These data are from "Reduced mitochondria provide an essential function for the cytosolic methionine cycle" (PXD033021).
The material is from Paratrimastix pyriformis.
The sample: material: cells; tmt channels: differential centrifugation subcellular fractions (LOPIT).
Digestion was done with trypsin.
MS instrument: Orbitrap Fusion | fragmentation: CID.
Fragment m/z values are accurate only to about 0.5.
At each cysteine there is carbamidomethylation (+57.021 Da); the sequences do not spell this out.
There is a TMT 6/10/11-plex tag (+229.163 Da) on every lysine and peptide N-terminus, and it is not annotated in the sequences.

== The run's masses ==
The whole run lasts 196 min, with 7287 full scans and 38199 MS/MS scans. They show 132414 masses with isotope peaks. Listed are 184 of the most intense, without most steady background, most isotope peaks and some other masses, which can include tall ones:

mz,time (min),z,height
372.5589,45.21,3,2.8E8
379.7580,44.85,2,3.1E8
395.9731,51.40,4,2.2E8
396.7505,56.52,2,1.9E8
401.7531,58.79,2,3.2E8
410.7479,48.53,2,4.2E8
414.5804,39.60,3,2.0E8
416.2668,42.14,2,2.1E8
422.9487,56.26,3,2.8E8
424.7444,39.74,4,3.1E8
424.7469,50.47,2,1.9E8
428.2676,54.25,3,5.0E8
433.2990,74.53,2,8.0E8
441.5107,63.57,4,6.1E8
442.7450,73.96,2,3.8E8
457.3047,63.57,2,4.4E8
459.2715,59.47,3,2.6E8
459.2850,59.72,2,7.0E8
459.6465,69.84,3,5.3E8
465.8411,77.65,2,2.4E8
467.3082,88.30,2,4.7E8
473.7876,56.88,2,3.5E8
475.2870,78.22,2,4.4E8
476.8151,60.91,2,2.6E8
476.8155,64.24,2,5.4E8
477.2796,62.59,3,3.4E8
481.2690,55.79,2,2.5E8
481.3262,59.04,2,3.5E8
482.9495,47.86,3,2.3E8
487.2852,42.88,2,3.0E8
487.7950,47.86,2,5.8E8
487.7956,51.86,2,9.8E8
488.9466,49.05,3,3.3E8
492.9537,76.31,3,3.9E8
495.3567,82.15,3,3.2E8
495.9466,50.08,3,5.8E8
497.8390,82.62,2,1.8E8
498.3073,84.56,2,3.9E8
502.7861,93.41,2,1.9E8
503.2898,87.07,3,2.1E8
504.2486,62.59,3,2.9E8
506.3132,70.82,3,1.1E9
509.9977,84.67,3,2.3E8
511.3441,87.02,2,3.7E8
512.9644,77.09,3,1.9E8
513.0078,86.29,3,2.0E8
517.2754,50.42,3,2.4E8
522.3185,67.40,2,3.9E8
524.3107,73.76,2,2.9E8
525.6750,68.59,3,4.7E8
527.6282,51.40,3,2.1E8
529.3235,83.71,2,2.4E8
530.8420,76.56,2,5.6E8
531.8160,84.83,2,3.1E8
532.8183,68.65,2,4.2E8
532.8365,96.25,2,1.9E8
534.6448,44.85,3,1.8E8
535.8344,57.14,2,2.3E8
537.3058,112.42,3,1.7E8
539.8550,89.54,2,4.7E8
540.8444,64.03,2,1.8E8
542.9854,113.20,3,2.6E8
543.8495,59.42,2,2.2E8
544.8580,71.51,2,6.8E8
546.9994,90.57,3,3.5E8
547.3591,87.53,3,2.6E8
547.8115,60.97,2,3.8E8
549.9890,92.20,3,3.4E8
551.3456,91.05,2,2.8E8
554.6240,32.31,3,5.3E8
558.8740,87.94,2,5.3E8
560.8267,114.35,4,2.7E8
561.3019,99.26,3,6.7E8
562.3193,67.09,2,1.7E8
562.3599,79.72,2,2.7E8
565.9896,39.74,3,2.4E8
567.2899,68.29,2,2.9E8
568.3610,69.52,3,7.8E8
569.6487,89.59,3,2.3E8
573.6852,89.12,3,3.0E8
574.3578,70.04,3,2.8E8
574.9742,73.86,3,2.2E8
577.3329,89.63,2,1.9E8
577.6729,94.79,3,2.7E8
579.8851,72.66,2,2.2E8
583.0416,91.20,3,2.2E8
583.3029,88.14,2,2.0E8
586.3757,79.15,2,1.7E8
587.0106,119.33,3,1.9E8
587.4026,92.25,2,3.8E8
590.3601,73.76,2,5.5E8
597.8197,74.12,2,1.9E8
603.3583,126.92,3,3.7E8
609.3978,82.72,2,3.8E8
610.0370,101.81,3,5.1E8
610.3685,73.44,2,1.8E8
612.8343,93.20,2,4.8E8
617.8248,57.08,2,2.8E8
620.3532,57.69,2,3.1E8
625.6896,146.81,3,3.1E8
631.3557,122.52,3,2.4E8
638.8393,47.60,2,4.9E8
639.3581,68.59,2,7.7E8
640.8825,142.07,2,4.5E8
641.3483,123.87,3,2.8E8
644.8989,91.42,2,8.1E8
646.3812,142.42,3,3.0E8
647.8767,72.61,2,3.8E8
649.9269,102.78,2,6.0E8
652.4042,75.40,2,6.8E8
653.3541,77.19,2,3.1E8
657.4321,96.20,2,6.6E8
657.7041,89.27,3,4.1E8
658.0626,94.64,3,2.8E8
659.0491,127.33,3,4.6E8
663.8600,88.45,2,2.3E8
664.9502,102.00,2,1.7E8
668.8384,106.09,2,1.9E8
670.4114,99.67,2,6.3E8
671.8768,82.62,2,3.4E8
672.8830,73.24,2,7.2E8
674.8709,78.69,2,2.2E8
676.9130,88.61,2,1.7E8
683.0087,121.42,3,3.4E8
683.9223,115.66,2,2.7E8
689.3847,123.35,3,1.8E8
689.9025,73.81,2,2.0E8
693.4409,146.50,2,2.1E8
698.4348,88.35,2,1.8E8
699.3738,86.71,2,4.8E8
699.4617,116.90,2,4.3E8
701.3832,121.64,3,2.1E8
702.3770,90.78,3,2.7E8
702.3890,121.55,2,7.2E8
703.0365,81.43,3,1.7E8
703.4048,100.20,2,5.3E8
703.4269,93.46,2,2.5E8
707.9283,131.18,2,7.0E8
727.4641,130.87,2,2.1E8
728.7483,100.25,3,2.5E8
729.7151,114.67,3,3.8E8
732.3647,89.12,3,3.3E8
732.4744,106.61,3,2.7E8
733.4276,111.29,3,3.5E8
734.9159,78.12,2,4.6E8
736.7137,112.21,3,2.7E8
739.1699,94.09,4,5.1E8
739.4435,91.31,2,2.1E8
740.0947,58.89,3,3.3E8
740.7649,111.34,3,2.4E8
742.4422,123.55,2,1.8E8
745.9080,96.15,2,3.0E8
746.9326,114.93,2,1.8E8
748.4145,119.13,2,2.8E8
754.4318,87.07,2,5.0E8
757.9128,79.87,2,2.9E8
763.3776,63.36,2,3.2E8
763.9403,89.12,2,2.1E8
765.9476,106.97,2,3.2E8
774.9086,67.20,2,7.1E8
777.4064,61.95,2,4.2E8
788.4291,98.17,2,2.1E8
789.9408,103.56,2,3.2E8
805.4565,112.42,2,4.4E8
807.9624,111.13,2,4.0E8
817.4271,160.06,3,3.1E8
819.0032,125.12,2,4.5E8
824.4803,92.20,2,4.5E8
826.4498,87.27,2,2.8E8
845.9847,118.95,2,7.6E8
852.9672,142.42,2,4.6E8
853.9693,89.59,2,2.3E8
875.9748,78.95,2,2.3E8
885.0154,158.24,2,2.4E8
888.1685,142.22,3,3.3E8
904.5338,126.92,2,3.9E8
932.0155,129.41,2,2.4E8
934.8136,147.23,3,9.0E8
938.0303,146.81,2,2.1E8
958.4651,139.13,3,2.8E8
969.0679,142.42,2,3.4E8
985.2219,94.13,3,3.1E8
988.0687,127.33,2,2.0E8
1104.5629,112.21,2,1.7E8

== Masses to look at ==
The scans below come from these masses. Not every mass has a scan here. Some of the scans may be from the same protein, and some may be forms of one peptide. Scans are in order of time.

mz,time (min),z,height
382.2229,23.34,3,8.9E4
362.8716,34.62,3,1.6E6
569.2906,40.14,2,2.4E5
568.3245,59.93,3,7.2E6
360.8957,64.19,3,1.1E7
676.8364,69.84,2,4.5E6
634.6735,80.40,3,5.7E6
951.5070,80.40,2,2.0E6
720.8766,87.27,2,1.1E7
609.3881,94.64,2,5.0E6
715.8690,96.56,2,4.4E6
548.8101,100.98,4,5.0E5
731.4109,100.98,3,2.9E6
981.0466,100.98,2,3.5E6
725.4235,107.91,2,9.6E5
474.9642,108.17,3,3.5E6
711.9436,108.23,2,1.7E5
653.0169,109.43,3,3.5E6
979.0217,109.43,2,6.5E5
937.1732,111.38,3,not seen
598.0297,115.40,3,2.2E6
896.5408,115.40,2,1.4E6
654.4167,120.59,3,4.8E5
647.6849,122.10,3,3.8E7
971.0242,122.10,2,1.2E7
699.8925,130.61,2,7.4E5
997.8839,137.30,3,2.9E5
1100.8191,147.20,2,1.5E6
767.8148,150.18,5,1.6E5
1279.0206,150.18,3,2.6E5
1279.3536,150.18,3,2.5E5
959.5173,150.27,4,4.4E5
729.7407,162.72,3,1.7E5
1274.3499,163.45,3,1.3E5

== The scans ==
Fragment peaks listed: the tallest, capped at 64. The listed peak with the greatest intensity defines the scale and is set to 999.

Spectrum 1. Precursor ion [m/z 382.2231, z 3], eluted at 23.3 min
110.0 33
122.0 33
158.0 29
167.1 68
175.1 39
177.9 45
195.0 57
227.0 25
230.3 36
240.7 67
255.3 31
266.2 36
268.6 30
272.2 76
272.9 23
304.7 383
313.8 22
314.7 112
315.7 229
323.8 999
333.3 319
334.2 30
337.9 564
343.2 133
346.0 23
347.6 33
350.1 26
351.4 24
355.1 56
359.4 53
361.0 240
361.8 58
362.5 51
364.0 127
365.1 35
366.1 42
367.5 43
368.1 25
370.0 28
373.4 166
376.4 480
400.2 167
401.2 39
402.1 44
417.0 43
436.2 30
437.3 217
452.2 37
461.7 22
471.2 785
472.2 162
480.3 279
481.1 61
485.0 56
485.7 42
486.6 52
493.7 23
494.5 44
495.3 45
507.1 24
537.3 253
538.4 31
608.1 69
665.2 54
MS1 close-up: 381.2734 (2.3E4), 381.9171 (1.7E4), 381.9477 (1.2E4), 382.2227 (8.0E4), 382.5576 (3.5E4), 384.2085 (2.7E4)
Peptide call: LHGHAQPR - near certain
From: Helicase ATP-binding domain-containing protein (PAPYR_4963, A0ABQ8UIV7)
Marked peaks: 110.0 -> Imm-H; 175.1 -> y1; 272.2 -> y2; 304.7 -> y5 2+; 333.3 -> y6 2+; 337.9 -> b4 2+; 343.2 -> b1; 373.4 -> b5 2+; 376.4 -> prec-H2O 3+; 400.2 -> y3; 401.2 -> y3 isotope; 437.3 -> b6 2+; 452.2 -> a2; 471.2 -> y4; 472.2 -> y4 isotope; 480.3 -> b2; 481.1 -> b2 isotope; 485.7 -> b7 2+; 537.3 -> b3; 538.4 -> b3 isotope

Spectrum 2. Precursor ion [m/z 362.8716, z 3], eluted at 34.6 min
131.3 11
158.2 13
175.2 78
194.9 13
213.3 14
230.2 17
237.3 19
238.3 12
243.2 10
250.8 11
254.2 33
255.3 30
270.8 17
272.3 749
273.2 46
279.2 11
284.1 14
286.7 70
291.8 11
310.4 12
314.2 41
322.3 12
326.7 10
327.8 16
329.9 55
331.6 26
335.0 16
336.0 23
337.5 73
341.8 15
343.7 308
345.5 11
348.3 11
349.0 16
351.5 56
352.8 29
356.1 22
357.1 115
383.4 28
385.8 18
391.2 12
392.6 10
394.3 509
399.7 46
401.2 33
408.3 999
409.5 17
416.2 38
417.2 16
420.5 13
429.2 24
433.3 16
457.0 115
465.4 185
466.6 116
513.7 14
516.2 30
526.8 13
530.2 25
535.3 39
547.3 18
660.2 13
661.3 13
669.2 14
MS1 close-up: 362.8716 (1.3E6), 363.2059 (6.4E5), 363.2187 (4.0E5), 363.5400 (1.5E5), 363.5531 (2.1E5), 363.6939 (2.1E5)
Peptide call: unknown

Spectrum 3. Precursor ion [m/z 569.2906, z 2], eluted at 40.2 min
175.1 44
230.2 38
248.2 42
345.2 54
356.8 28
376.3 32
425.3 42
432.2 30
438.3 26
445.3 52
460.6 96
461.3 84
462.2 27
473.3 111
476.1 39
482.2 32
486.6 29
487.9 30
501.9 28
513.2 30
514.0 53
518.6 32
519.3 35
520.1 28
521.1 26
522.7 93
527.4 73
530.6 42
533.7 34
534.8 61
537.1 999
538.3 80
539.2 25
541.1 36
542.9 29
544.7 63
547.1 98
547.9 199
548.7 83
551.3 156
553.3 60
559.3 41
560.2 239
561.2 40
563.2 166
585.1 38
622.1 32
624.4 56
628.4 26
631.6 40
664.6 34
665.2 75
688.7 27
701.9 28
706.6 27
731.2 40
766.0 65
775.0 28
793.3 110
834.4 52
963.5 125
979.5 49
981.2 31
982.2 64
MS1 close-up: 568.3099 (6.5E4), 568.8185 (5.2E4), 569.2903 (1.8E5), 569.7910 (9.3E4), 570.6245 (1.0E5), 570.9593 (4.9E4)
Peptide call: DGAPTYER - long shot
From: Succinylglutamate desuccinylase / Aspartoacylase family protein (PAPYR_6486, A0ABQ8UKW6), if the peptide is right
Marked peaks: 175.1 -> y1; 345.2 -> b1; 445.3 -> a3; 473.3 -> b3; 560.2 -> prec-H2O 2+; 665.2 -> y5; 793.3 -> y7; 834.4 -> b6; 963.5 -> b7

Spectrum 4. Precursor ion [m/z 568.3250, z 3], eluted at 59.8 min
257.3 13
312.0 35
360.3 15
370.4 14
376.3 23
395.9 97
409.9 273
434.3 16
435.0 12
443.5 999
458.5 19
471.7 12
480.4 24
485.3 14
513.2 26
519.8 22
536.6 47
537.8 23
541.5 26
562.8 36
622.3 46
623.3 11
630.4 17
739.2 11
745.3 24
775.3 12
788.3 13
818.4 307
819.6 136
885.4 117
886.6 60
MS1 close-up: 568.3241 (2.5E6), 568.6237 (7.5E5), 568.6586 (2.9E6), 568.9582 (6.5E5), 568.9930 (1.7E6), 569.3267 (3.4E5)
Peptide call: ALAHPVPPAPAPAHQ - very likely
From: Succinylglutamate desuccinylase / Aspartoacylase family protein (PAPYR_6486, A0ABQ8UKW6)
Marked peaks: 409.9 -> b6 2+; 443.5 -> y9 2+; 541.5 -> y11 2+; 622.3 -> b4; 623.3 -> b4 isotope; 818.4 -> b6; 819.6 -> b6 isotope; 885.4 -> y9

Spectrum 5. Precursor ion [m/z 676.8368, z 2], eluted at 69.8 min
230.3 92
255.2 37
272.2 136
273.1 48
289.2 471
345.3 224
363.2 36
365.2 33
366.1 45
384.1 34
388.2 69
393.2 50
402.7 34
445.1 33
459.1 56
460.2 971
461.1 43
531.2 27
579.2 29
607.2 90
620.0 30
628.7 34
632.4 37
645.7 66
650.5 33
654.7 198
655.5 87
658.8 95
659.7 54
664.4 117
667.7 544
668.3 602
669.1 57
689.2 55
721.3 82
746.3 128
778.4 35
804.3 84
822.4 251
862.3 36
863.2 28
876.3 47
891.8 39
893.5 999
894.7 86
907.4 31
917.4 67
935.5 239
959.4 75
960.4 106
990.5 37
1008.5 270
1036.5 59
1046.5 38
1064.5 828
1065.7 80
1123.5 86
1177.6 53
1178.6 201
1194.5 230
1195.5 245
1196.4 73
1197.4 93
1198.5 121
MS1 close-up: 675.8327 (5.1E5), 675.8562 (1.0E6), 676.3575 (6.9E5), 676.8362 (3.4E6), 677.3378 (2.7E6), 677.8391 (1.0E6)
Peptide call: DDFGGTLENR - near certain
From: NADH:flavin oxidoreductase (PAPYR_4020, A0ABQ8UNS5)
Marked peaks: 272.2 -> y2-NH3; 289.2 -> y2; 345.3 -> b1; 460.2 -> b2; 461.1 -> b2 isotope; 531.2 -> y4; 579.2 -> a3; 607.2 -> b3; 632.4 -> y5; 664.4 -> b4; 668.3 -> prec-H2O 2+; 689.2 -> y6; 721.3 -> b5; 746.3 -> y7; 804.3 -> b6-H2O; 822.4 -> b6; 893.5 -> y8; 917.4 -> b7-H2O; 935.5 -> b7; 990.5 -> y9-H2O; 1008.5 -> y9; 1036.5 -> a8; 1046.5 -> b8-H2O; 1064.5 -> b8; 1178.6 -> b9

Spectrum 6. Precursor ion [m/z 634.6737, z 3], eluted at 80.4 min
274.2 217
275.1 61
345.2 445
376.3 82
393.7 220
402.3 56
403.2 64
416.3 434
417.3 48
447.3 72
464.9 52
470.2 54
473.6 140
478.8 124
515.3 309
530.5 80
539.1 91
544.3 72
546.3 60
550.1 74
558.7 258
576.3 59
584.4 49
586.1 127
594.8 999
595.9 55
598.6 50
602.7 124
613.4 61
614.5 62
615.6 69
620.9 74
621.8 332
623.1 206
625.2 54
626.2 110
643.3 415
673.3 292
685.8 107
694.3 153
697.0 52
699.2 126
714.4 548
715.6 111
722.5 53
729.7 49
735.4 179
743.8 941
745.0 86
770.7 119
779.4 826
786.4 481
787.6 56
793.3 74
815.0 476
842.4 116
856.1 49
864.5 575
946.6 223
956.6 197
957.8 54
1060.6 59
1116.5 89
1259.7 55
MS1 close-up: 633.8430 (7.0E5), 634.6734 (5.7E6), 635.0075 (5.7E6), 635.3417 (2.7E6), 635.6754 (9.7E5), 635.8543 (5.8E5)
Peptide call: VTNELCNQAQVAAVR - near certain
From: Succinylglutamate desuccinylase / Aspartoacylase family protein (PAPYR_6486, A0ABQ8UKW6)
Marked peaks: 274.2 -> y2; 345.2 -> y3; 402.3 -> a2; 416.3 -> y4; 417.3 -> y4 isotope; 478.8 -> y9 2+; 515.3 -> y5; 544.3 -> b3; 558.7 -> y10 2+; 594.8 -> b8 2+; 615.6 -> y11 2+; 643.3 -> y6; 673.3 -> b4; 685.8 -> b10-H2O 2+ or b10-NH3 2+; 694.3 -> b10 2+; 714.4 -> y7; 743.8 -> b11 2+; 779.4 -> b12 2+; 786.4 -> b5; 787.6 -> b5 isotope; 815.0 -> b13 2+; 842.4 -> y8; 864.5 -> b14 2+; 956.6 -> y9; 1060.6 -> b7; 1116.5 -> y10; 1259.7 -> b9

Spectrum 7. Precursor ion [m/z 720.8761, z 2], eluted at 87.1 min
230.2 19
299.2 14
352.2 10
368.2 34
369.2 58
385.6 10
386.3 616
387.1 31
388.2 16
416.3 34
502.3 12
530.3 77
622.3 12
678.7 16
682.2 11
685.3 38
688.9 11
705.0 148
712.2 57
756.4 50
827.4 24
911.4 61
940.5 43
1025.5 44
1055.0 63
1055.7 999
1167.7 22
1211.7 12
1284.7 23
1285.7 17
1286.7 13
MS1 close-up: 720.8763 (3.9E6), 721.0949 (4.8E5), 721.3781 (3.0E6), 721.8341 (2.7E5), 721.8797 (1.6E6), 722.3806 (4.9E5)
Peptide call: WNPEAIDPNR - near certain
From: Succinylglutamate desuccinylase / Aspartoacylase family protein (PAPYR_6486, A0ABQ8UKW6)
Marked peaks: 368.2 -> y3-H2O; 369.2 -> y3-NH3; 386.3 -> y3; 387.1 -> y3 isotope; 416.3 -> b1; 502.3 -> a2; 530.3 -> b2; 685.3 -> y6; 756.4 -> b4; 827.4 -> b5; 911.4 -> y8; 940.5 -> b6; 1025.5 -> y9; 1055.7 -> b7

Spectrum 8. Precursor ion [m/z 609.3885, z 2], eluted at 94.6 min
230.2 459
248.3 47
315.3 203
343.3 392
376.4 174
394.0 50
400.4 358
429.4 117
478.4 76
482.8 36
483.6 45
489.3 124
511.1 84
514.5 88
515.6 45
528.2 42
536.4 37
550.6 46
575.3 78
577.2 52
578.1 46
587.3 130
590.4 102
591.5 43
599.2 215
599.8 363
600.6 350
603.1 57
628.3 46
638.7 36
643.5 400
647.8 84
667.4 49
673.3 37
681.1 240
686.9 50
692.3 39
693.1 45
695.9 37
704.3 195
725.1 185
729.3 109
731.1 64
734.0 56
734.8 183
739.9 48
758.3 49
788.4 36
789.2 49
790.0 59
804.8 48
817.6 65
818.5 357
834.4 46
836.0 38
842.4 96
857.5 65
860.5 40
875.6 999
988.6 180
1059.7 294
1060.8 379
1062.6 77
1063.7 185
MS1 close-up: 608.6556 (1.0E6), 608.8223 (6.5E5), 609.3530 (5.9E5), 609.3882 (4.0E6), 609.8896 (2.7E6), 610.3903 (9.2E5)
Peptide call: IGPMTLK - toss-up
From: NADH:flavin oxidoreductase (PAPYR_4020, A0ABQ8UNS5), if the peptide is right
Marked peaks: 315.3 -> a1; 343.3 -> b1; 376.4 -> y1; 400.4 -> b2; 429.4 -> y6-H2O 2+; 489.3 -> y2; 590.4 -> y3; 591.5 -> y3 isotope; 628.3 -> b4; 818.5 -> y5; 842.4 -> b6; 857.5 -> y6-H2O; 875.6 -> y6

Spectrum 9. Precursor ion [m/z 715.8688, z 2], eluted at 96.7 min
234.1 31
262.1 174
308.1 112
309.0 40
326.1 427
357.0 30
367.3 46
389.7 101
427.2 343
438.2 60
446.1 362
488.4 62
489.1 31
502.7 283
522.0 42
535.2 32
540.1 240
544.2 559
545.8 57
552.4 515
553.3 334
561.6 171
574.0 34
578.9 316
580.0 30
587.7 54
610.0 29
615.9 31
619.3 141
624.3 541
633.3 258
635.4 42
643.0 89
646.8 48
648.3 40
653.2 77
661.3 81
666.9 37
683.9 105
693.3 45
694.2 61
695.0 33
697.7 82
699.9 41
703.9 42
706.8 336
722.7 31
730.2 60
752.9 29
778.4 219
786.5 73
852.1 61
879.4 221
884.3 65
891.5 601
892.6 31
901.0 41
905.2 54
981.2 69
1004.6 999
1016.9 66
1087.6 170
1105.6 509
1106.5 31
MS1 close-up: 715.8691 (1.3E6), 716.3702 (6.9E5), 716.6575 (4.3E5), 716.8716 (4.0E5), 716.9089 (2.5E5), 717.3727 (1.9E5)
Peptide call: HANPELLTCF - near certain
From: Fe-hydrogenase (PAPYR_6388, A0ABQ8UFD4)
Marked peaks: 308.1 -> y2-H2O; 326.1 -> y2; 367.3 -> b1; 389.7 -> b5 2+; 427.2 -> y3; 438.2 -> b2; 540.1 -> y4; 552.4 -> b3; 633.3 -> b9 2+; 706.8 -> prec-H2O 2+; 778.4 -> b5; 879.4 -> y7; 891.5 -> b6; 892.6 -> b6 isotope; 1004.6 -> b7; 1087.6 -> b8-H2O; 1105.6 -> b8; 1106.5 -> b8 isotope

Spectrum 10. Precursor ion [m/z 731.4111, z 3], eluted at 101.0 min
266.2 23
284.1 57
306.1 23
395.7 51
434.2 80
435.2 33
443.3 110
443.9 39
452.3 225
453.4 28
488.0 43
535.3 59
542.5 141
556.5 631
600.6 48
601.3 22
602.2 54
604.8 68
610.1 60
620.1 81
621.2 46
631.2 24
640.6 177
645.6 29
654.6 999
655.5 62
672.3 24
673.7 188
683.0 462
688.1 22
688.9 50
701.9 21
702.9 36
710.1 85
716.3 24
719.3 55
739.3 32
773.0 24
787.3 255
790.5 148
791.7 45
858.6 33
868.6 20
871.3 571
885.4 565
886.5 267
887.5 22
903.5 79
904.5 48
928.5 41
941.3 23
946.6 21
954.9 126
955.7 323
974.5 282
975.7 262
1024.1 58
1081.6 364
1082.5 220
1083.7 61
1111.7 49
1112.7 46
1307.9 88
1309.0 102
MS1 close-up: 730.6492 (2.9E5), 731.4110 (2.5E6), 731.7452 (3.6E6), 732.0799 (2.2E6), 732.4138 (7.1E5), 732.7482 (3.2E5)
Compared with scan 4, this peptide measures about 489.26 Da heavier. Shared peaks include scan 4's y9 and y9 2+. Moved by the same mass, divided by the ion's charge: that scan's b4 to 1111.7 (b9 here), b6 to 1307.9 (b11 here), b6 2+ to 654.6 (b11 2+ here).
Peptide call: AAIAYALAHPVPPAPAPAHQ - near certain
From: Succinylglutamate desuccinylase / Aspartoacylase family protein (PAPYR_6486, A0ABQ8UKW6)
Marked peaks: 266.2 -> y2-H2O; 284.1 -> y2; 434.2 -> y4-H2O; 443.3 -> y9 2+; 452.3 -> y4; 453.4 -> y4 isotope; 556.5 -> b9 2+ or b4; 604.8 -> b10 2+; 620.1 -> y6; 654.6 -> b11 2+; 683.0 -> b19 3+; 701.9 -> y14 2+; 702.9 -> b12 2+; 719.3 -> b5; 787.3 -> b14 2+; 790.5 -> b6; 871.3 -> b16 2+; 885.4 -> y9; 886.5 -> y9 isotope; 903.5 -> b7; 904.5 -> b7 isotope; 954.9 -> b18 2+; 974.5 -> b8; 1081.6 -> y11; 1082.5 -> y11 isotope; 1111.7 -> b9; 1307.9 -> b11

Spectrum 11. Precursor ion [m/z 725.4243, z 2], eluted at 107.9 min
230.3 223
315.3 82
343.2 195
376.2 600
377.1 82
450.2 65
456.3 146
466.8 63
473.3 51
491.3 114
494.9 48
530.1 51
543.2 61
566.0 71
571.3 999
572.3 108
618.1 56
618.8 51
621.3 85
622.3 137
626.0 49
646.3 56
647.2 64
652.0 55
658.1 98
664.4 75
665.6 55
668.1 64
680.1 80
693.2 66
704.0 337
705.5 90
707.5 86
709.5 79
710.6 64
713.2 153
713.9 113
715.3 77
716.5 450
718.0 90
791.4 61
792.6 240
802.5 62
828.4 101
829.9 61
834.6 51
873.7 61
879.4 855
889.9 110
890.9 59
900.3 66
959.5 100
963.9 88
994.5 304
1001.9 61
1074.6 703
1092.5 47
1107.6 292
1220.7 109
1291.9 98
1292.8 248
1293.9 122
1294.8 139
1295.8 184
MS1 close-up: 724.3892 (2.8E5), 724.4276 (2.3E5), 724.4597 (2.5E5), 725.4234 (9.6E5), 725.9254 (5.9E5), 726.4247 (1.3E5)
Peptide call: LIDSGLMDK - near certain
From: Fe-hydrogenase (PAPYR_6388, A0ABQ8UFD4)
Marked peaks: 315.3 -> a1; 343.2 -> b1; 376.2 -> y1; 377.1 -> y1 isotope; 456.3 -> b2; 473.3 -> y2-H2O; 491.3 -> y2; 543.2 -> a3; 571.3 -> b3; 572.3 -> b3 isotope; 622.3 -> y3; 715.3 -> b5; 716.5 -> prec-H2O 2+; 792.6 -> y5; 828.4 -> b6; 879.4 -> y6; 959.5 -> b7; 994.5 -> y7; 1074.6 -> b8; 1107.6 -> y8

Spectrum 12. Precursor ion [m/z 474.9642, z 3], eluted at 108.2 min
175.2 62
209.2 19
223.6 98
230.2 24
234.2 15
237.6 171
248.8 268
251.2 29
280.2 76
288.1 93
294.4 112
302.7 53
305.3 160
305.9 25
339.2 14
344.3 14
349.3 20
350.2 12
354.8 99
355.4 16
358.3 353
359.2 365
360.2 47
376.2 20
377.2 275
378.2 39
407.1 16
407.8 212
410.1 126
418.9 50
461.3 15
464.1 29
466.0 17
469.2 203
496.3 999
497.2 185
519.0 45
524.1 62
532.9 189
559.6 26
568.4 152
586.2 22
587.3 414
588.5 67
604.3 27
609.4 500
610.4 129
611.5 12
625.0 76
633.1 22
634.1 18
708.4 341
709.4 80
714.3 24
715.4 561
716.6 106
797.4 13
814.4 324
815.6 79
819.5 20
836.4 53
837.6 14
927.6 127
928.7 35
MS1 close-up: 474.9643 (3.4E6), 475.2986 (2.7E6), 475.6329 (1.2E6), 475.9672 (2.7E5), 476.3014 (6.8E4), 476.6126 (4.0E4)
Peptide call: FPLQVLHAIR - near certain
From: NADH:flavin oxidoreductase (PAPYR_4020, A0ABQ8UNS5)
Marked peaks: 175.2 -> y1; 237.6 -> b2 2+; 248.8 -> y4 2+; 288.1 -> y2; 294.4 -> b3 2+; 305.3 -> y5 2+; 354.8 -> y6 2+; 358.3 -> b4 2+; 359.2 -> y3; 360.2 -> y3 isotope; 377.2 -> b1; 378.2 -> b1 isotope; 407.8 -> b5 2+; 418.9 -> y7 2+; 469.2 -> prec-H2O 3+; 496.3 -> y4; 497.2 -> y4 isotope; 532.9 -> b7 2+; 568.4 -> b8 2+; 587.3 -> b3; 588.5 -> b3 isotope; 609.4 -> y5; 610.4 -> y5 isotope; 625.0 -> b9 2+; 708.4 -> y6; 709.4 -> y6 isotope; 715.4 -> b4; 716.6 -> b4 isotope; 814.4 -> b5; 815.6 -> b5 isotope; 819.5 -> y7-NH3; 836.4 -> y7; 837.6 -> y7 isotope; 927.6 -> b6; 928.7 -> b6 isotope

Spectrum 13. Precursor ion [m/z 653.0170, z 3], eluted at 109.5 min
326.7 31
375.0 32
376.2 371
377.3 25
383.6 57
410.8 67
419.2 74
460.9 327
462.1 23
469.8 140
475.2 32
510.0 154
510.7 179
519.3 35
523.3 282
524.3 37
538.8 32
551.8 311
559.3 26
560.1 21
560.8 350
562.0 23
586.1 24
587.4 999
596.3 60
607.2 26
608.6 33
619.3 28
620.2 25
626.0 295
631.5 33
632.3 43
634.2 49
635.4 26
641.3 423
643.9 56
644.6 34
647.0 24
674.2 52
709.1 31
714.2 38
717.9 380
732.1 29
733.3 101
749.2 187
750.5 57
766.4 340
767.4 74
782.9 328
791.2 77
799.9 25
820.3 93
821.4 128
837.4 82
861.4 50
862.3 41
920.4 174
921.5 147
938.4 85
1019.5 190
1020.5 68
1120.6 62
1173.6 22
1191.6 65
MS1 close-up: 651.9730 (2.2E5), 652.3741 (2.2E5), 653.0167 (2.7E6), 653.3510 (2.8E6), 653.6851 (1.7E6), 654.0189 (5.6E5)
Peptide call: DTIDFVVTANEM[Oxidation]K - near certain
From: Fe-hydrogenase (PAPYR_6388, A0ABQ8UFD4)
Marked peaks: 326.7 -> y3 2+; 376.2 -> y1; 377.3 -> y1 isotope; 383.6 -> y4 2+; 419.2 -> y5 2+; 460.9 -> b6 2+; 469.8 -> y6 2+; 510.0 -> b7 2+ or y7-H2O 2+; 519.3 -> y7 2+; 523.3 -> y2; 524.3 -> y2 isotope; 551.8 -> b8-H2O 2+; 559.3 -> b3; 560.8 -> b8 2+; 587.4 -> b9-H2O 2+; 596.3 -> b9 2+; 717.9 -> b11 2+; 749.2 -> y4-NH3; 766.4 -> y4; 767.4 -> y4 isotope; 820.3 -> y5-NH3; 821.4 -> b5; 837.4 -> y5; 920.4 -> b6 or y6-H2O; 938.4 -> y6; 1019.5 -> b7; 1020.5 -> b7 isotope; 1120.6 -> b8; 1173.6 -> b9-H2O; 1191.6 -> b9

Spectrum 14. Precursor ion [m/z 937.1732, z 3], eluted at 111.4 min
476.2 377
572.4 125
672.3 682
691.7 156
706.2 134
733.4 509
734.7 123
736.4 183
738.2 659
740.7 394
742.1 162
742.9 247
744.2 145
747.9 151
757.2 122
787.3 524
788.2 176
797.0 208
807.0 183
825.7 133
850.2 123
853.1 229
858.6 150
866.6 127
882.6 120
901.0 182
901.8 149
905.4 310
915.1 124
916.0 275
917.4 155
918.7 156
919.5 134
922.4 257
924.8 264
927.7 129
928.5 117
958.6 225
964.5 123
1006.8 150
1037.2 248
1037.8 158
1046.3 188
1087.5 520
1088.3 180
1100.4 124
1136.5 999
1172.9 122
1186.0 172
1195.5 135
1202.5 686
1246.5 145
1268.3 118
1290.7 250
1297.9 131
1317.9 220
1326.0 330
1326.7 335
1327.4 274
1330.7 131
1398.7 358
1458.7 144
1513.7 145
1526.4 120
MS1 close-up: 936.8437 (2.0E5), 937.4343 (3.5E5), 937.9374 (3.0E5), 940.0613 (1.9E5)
Peptide call: SLCQTRPVGPSVTFNAQTLTFVR with an M+1 precursor - long shot
From: NADH:flavin oxidoreductase (PAPYR_4020, A0ABQ8UNS5), if the peptide is right
Marked peaks: 572.4 -> b3-H2O; 736.4 -> y6; 740.7 -> y20 3+; 742.9 -> y13 2+; 807.0 -> b13 2+; 917.4 -> y17 2+ or y8-H2O; 958.6 -> b6-NH3; 1037.2 -> b17 2+ or y19-H2O 2+; 1046.3 -> y19 2+; 1087.5 -> b18 2+; 1246.5 -> y22 2+; 1268.3 -> b21 2+; 1297.9 -> y11 or a10; 1317.9 -> b22 2+

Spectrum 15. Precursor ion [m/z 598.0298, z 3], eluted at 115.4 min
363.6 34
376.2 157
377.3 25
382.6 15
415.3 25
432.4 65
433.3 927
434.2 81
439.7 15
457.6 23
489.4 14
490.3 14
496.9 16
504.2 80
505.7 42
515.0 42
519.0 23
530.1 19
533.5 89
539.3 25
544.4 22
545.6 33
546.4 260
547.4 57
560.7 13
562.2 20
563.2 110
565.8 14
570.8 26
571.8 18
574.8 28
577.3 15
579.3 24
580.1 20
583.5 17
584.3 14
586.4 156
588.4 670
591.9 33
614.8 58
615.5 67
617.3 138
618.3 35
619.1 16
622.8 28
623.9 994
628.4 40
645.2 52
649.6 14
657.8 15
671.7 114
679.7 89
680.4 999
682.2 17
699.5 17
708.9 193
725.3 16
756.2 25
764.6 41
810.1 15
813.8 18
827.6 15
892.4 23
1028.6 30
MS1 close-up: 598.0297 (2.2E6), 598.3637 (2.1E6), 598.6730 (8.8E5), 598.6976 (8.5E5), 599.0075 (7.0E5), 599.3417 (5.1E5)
Peptide call: IATLQGTNFALGK - near certain
From: Fe-hydrogenase (PAPYR_6388, A0ABQ8UFD4)
Marked peaks: 376.2 -> y1; 377.3 -> y1 isotope; 415.3 -> y2-H2O; 433.3 -> y2; 434.2 -> y2 isotope; 519.0 -> y8 2+; 546.4 -> y3; 547.4 -> y3 isotope; 579.3 -> b9-H2O 2+; 588.4 -> b9 2+; 614.8 -> b10-H2O 2+; 617.3 -> y4; 618.3 -> y4 isotope; 623.9 -> b10 2+; 628.4 -> b4; 680.4 -> b11 2+; 708.9 -> b12 2+; 1028.6 -> b8

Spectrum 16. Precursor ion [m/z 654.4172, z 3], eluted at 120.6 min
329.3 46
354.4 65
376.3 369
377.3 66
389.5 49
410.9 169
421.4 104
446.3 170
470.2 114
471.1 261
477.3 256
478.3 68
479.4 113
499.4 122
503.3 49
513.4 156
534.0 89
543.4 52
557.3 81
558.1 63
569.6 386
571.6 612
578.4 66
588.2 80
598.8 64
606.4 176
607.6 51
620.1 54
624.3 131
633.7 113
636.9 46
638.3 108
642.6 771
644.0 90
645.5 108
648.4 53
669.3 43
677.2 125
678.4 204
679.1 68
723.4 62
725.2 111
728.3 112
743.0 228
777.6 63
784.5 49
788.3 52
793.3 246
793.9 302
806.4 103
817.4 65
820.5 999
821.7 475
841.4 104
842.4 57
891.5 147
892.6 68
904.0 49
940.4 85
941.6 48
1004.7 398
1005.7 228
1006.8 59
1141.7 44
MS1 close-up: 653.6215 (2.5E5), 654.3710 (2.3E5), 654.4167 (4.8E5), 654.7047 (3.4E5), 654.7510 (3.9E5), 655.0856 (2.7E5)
Peptide call: VLAPPLAIHPVFTK - near certain
From: Helicase ATP-binding domain-containing protein (PAPYR_4963, A0ABQ8UIV7)
Marked peaks: 329.3 -> b1; 376.3 -> y1; 377.3 -> y1 isotope; 410.9 -> y5 2+ or b6 2+; 446.3 -> b7 2+; 477.3 -> y2; 478.3 -> y2 isotope; 479.4 -> y6 2+; 513.4 -> b3; 571.6 -> y8 2+ or b9 2+; 606.4 -> y3-H2O; 607.6 -> y3-H2O isotope; 620.1 -> b10 2+; 624.3 -> y3; 723.4 -> y4; 725.2 -> y11 2+; 743.0 -> b12 2+; 784.5 -> b13-H2O 2+; 793.9 -> b13 2+; 820.5 -> y5 or b6; 891.5 -> b7; 892.6 -> b7 isotope; 940.4 -> y6-NH3; 941.6 -> y6-NH3 isotope; 1004.7 -> b8; 1005.7 -> b8 isotope

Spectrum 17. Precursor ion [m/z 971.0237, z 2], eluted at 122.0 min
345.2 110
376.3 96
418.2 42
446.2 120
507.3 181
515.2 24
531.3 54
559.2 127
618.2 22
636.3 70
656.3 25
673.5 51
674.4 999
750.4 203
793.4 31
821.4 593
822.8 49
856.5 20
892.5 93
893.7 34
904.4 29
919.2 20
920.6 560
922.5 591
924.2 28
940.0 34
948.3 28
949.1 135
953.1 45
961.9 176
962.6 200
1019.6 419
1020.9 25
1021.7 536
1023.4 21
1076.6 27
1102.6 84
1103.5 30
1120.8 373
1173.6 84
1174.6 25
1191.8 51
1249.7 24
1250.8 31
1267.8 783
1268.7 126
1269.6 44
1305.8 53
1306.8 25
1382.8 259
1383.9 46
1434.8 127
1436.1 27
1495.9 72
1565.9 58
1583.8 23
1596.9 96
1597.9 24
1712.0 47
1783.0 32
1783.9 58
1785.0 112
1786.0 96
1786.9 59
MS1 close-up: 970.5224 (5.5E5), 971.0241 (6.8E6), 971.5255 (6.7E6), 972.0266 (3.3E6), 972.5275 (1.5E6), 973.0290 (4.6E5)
Compared with scan 13, this peptide measures about 16.00 Da lighter. The peaks in common include that scan's b3, b7, b9 and y1. Moved by the same mass: scan 13's y2 to 507.3, y4 to 750.4, y6 to 922.5.
Peptide call: DTIDFVVTANEMK - near certain
From: Fe-hydrogenase (PAPYR_6388, A0ABQ8UFD4)
Marked peaks: 345.2 -> b1; 376.3 -> y1; 418.2 -> a2; 446.2 -> b2; 507.3 -> y2; 531.3 -> a3; 559.2 -> b3; 618.2 -> y3-H2O; 636.3 -> y3; 656.3 -> b4-H2O; 674.4 -> b4; 750.4 -> y4; 793.4 -> a5; 821.4 -> y5 or b5; 892.5 -> a6; 904.4 -> y6-H2O; 920.6 -> b6; 922.5 -> y6; 961.9 -> prec-H2O 2+; 1019.6 -> b7; 1021.7 -> y7; 1102.6 -> b8-H2O or y8-H2O; 1120.8 -> y8; 1173.6 -> b9-H2O; 1174.6 -> b9-H2O isotope; 1191.8 -> b9; 1249.7 -> y9-H2O; 1250.8 -> y9-NH3; 1267.8 -> y9; 1268.7 -> y9 isotope; 1305.8 -> b10; 1306.8 -> b10 isotope; 1382.8 -> y10; 1383.9 -> y10 isotope; 1434.8 -> b11; 1495.9 -> y11; 1565.9 -> b12; 1596.9 -> y12; 1597.9 -> y12 isotope

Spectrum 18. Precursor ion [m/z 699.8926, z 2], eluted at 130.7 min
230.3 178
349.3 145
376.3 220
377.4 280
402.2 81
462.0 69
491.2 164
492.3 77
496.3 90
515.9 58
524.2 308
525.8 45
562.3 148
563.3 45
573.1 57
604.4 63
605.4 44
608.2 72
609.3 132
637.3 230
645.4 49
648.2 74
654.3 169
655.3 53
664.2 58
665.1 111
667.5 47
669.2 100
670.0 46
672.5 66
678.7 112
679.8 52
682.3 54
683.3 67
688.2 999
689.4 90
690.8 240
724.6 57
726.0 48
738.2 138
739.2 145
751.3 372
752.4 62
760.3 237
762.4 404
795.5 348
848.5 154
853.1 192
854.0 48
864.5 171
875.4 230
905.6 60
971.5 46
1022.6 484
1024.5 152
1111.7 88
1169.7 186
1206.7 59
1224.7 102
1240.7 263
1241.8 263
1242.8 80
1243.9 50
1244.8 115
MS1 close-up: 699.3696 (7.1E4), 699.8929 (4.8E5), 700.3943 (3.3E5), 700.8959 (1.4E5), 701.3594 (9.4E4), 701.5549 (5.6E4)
Peptide call: FFLGGLCSLR - near certain
From: NADH:flavin oxidoreductase (PAPYR_4020, A0ABQ8UNS5)
Marked peaks: 349.3 -> a1; 377.4 -> b1; 496.3 -> a2; 524.2 -> b2; 609.3 -> a3; 637.3 -> b3; 648.2 -> y5; 690.8 -> prec-H2O 2+; 751.3 -> b5; 752.4 -> b5 isotope; 762.4 -> y7; 864.5 -> b6; 875.4 -> y8; 1022.6 -> y9; 1024.5 -> b7; 1206.7 -> b9-H2O; 1224.7 -> b9

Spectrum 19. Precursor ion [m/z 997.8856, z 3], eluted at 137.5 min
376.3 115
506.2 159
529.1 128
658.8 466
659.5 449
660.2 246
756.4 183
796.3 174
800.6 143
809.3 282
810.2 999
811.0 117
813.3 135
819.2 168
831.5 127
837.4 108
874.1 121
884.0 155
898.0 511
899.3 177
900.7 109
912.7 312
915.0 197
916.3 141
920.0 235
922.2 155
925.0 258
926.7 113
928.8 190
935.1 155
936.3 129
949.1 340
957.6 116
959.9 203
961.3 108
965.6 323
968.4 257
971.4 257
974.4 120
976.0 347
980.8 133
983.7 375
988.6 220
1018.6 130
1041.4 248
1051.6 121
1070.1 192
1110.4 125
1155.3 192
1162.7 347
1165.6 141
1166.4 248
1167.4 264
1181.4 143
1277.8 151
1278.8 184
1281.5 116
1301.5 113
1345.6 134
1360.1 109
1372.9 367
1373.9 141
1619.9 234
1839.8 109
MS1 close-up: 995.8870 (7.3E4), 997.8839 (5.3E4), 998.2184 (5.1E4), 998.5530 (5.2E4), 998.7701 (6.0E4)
Peptide call: DADGAPPPVLPLPPFHVGPAGTELAVAR with an M+1 precursor - likely
From: Helicase ATP-binding domain-containing protein (PAPYR_4963, A0ABQ8UIV7), if the peptide is right
Marked peaks: 658.8 -> y6; 659.5 -> b5; 756.4 -> b6; 810.2 -> y16 2+; 915.0 -> y18 2+; 976.0 -> b17 2+; 1070.1 -> y21 2+; 1162.7 -> b10; 1277.8 -> y13; 1372.9 -> b12; 1373.9 -> b12 isotope

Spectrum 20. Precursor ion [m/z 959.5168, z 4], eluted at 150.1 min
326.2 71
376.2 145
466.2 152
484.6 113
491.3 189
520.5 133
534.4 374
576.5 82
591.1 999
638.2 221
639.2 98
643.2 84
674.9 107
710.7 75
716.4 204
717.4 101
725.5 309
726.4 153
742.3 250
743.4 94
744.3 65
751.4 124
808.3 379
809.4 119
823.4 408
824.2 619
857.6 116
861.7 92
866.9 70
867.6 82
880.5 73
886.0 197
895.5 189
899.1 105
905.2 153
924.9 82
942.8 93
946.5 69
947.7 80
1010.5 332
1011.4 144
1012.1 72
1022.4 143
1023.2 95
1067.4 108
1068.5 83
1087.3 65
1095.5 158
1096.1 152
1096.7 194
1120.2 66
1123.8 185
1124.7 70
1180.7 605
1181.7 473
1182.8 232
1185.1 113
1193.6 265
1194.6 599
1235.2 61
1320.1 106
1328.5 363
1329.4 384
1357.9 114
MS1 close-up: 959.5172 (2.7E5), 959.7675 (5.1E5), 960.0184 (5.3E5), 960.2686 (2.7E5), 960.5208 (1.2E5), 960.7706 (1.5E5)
Peptide call: FHEVPEVIPATPVPAQTPVTQMLIDSGLM[Oxidation]DK - near certain
From: Fe-hydrogenase (PAPYR_6388, A0ABQ8UFD4)
Marked peaks: 376.2 -> y1; 491.3 -> y2; 534.4 -> b7 2+; 591.1 -> b8 2+; 638.2 -> y3; 639.2 -> y3 isotope; 643.2 -> b3; 674.9 -> b10 2+; 725.5 -> b11 2+; 742.3 -> b4; 743.4 -> b4 isotope; 751.4 -> y4; 808.3 -> y5; 809.4 -> y5 isotope; 823.4 -> b13 2+; 895.5 -> y6; 947.7 -> y15 2+; 1010.5 -> y7; 1011.4 -> y7 isotope; 1022.4 -> b17 2+; 1095.5 -> y18 2+; 1120.2 -> b19 2+; 1123.8 -> y8; 1124.7 -> y8 isotope; 1180.7 -> b8; 1181.7 -> b8 isotope; 1193.6 -> y20 2+; 1328.5 -> y23 2+

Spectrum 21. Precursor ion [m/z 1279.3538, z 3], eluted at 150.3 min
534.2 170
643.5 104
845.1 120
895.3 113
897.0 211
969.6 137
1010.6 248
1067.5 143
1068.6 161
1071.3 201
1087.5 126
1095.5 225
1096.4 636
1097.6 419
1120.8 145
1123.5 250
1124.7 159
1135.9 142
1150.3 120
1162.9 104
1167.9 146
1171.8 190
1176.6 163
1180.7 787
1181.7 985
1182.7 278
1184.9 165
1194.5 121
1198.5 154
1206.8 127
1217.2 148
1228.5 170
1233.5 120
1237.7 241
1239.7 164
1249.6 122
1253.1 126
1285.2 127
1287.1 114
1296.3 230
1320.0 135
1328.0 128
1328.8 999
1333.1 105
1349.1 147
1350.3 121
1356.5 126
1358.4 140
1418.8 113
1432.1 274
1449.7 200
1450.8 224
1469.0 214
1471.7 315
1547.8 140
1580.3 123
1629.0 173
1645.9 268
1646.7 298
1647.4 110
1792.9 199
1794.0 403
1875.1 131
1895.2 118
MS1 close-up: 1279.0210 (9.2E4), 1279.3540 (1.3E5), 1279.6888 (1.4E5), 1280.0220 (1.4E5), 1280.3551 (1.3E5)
Peptide call: FHEVPEVIPATPVPAQTPVTQMLIDSGLM[Oxidation]DK with an M+1 precursor - very likely
From: Fe-hydrogenase (PAPYR_6388, A0ABQ8UFD4)
Marked peaks: 534.2 -> b7 2+; 643.5 -> b3; 895.3 -> y6; 897.0 -> y14 2+; 1010.6 -> y7; 1067.5 -> b7; 1095.5 -> y18 2+; 1123.5 -> y8; 1124.7 -> y8 isotope; 1180.7 -> b8; 1449.7 -> b11; 1450.8 -> b11 isotope; 1547.8 -> y27 2+; 1645.9 -> b13; 1792.9 -> y14

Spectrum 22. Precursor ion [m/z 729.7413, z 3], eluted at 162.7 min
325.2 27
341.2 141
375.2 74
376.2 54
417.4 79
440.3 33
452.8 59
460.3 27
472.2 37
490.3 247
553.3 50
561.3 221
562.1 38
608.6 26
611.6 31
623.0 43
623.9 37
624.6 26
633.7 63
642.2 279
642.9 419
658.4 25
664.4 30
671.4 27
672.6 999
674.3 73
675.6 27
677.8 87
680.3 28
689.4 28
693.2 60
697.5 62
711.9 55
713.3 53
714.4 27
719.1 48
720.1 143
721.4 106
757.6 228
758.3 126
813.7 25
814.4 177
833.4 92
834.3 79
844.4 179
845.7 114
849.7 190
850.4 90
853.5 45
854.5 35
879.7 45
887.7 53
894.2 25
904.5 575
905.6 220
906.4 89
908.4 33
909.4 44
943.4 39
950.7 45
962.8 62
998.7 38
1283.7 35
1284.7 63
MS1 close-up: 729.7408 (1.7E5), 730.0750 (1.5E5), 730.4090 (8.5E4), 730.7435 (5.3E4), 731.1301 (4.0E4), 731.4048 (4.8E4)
Peptide call: VMPYLAPDQVLGLADSLR - near certain
From: Helicase ATP-binding domain-containing protein (PAPYR_4963, A0ABQ8UIV7)
Marked peaks: 375.2 -> y3; 460.3 -> b2; 490.3 -> y4; 561.3 -> y5; 562.1 -> y5 isotope; 623.0 -> b9 2+; 642.2 -> y12 2+; 672.6 -> b10 2+; 674.3 -> y6; 677.8 -> y13 2+; 713.3 -> y7-H2O; 720.1 -> b11-H2O 2+ or b4; 757.6 -> b12 2+; 814.4 -> b13 2+; 833.4 -> b5; 844.4 -> y8; 849.7 -> b14 2+; 904.5 -> b6; 905.6 -> b6 isotope; 943.4 -> y9; 950.7 -> b16 2+; 1283.7 -> y12

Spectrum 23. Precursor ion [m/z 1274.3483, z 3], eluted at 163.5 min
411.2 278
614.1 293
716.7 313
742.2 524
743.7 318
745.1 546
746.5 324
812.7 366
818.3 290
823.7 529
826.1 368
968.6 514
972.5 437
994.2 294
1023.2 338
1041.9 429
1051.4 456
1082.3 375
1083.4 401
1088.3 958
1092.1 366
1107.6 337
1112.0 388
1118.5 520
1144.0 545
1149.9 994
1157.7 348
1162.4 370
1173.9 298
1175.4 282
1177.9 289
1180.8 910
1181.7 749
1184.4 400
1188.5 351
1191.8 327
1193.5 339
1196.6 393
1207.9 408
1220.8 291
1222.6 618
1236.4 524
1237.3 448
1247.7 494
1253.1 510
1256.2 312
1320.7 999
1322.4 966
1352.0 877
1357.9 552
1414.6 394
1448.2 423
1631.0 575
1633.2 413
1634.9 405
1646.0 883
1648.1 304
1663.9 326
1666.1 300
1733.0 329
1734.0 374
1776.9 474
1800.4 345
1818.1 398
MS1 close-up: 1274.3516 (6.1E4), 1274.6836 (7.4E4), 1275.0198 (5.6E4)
Peptide call: FHEVPEVIPATPVPAQ[Deamidated]TPVTQMLIDSGLMDK with an M+1 precursor - toss-up; else FHEVPEVIPATPVPAQTPVTQ[Deamidated]MLIDSGLMDK with an M+1 precursor - long shot
From: Fe-hydrogenase (PAPYR_6388, A0ABQ8UFD4), if the peptide is right
Marked peaks (top candidate): 411.2 -> b5-H2O 2+; 823.7 -> b13 2+; 968.6 -> b6; 972.5 -> b16 2+; 994.2 -> y7; 1088.3 -> y18 2+; 1107.6 -> y8; 1180.8 -> b8; 1181.7 -> b8 isotope; 1220.8 -> y9; 1320.7 -> y23 2+; 1352.0 -> y10; 1646.0 -> b13; 1776.9 -> y14

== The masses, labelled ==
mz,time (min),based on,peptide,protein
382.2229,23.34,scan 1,LHGHAQPR,Helicase ATP-binding domain-containing protein (A0ABQ8UIV7)
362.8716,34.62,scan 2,no label,-
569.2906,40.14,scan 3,DGAPTYER (only a guess),"Succinylglutamate desuccinylase / Aspartoacylase family protein (A0ABQ8UKW6), if the peptide is right"
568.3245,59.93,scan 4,ALAHPVPPAPAPAHQ,Succinylglutamate desuccinylase / Aspartoacylase family protein (A0ABQ8UKW6)
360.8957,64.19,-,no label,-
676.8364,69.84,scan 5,DDFGGTLENR,NADH:flavin oxidoreductase (A0ABQ8UNS5)
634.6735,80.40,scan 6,VTNELCNQAQVAAVR,Succinylglutamate desuccinylase / Aspartoacylase family protein (A0ABQ8UKW6)
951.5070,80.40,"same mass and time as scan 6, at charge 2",VTNELCNQAQVAAVR,Succinylglutamate desuccinylase / Aspartoacylase family protein (A0ABQ8UKW6)
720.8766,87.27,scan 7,WNPEAIDPNR,Succinylglutamate desuccinylase / Aspartoacylase family protein (A0ABQ8UKW6)
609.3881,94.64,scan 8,IGPMTLK (only a guess),"NADH:flavin oxidoreductase (A0ABQ8UNS5), if the peptide is right"
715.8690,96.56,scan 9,HANPELLTCF,Fe-hydrogenase (A0ABQ8UFD4)
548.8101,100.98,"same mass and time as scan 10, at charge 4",AAIAYALAHPVPPAPAPAHQ,Succinylglutamate desuccinylase / Aspartoacylase family protein (A0ABQ8UKW6)
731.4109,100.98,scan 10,AAIAYALAHPVPPAPAPAHQ,Succinylglutamate desuccinylase / Aspartoacylase family protein (A0ABQ8UKW6)
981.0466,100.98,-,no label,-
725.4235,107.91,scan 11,LIDSGLMDK,Fe-hydrogenase (A0ABQ8UFD4)
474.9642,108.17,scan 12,FPLQVLHAIR,NADH:flavin oxidoreductase (A0ABQ8UNS5)
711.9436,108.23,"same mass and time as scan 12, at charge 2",FPLQVLHAIR,NADH:flavin oxidoreductase (A0ABQ8UNS5)
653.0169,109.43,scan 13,DTIDFVVTANEM[Oxidation]K,Fe-hydrogenase (A0ABQ8UFD4)
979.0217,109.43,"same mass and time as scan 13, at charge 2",DTIDFVVTANEM[Oxidation]K,Fe-hydrogenase (A0ABQ8UFD4)
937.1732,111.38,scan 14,SLCQTRPVGPSVTFNAQTLTFVR with an M+1 precursor (only a guess),"NADH:flavin oxidoreductase (A0ABQ8UNS5), if the peptide is right"
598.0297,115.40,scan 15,IATLQGTNFALGK,Fe-hydrogenase (A0ABQ8UFD4)
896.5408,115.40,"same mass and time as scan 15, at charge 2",IATLQGTNFALGK,Fe-hydrogenase (A0ABQ8UFD4)
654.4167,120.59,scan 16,VLAPPLAIHPVFTK,Helicase ATP-binding domain-containing protein (A0ABQ8UIV7)
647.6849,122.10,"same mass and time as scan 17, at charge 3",DTIDFVVTANEMK,Fe-hydrogenase (A0ABQ8UFD4)
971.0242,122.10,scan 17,DTIDFVVTANEMK,Fe-hydrogenase (A0ABQ8UFD4)
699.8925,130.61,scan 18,FFLGGLCSLR,NADH:flavin oxidoreductase (A0ABQ8UNS5)
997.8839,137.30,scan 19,DADGAPPPVLPLPPFHVGPAGTELAVAR with an M+1 precursor (uncertain),"Helicase ATP-binding domain-containing protein (A0ABQ8UIV7), if the peptide is right"
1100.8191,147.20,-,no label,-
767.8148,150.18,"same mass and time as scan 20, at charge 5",FHEVPEVIPATPVPAQTPVTQMLIDSGLM[Oxidation]DK,Fe-hydrogenase (A0ABQ8UFD4)
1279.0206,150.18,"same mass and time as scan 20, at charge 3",FHEVPEVIPATPVPAQTPVTQMLIDSGLM[Oxidation]DK,Fe-hydrogenase (A0ABQ8UFD4)
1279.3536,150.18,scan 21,FHEVPEVIPATPVPAQTPVTQMLIDSGLM[Oxidation]DK with an M+1 precursor,Fe-hydrogenase (A0ABQ8UFD4)
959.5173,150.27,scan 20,FHEVPEVIPATPVPAQTPVTQMLIDSGLM[Oxidation]DK,Fe-hydrogenase (A0ABQ8UFD4)
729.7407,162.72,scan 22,VMPYLAPDQVLGLADSLR,Helicase ATP-binding domain-containing protein (A0ABQ8UIV7)
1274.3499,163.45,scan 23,FHEVPEVIPATPVPAQ[Deamidated]TPVTQMLIDSGLMDK with an M+1 precursor (only a guess),"Fe-hydrogenase (A0ABQ8UFD4), if the peptide is right"

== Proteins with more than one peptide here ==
- Scans 1, 16 and 22: 3 peptides of Helicase ATP-binding domain-containing protein (PAPYR_4963, A0ABQ8UIV7). These scans cover residues 1553-1566, 2085-2102 and 2330-2337 of its 4112 residues. Scan 19 may belong here too.
- Scans 4, 6, 7 and 10: 4 peptides of Succinylglutamate desuccinylase / Aspartoacylase family protein (PAPYR_6486, A0ABQ8UKW6). These scans cover residues 133-142 and 285-319 of its 319 residues. Scan 3 may belong here too.
- Scans 5, 12 and 18: 3 peptides of NADH:flavin oxidoreductase (PAPYR_4020, A0ABQ8UNS5). These scans cover residues 277-286, 289-298 and 398-407 of its 1690 residues. Scans 8 and 14 may belong here too.
- Scans 9, 11, 13, 15, 17, 20 and 21: 5 peptides of Fe-hydrogenase (PAPYR_6388, A0ABQ8UFD4). These scans cover residues 352-361, 377-389, 415-427 and 590-620 of its 626 residues. Scan 23 may belong here too.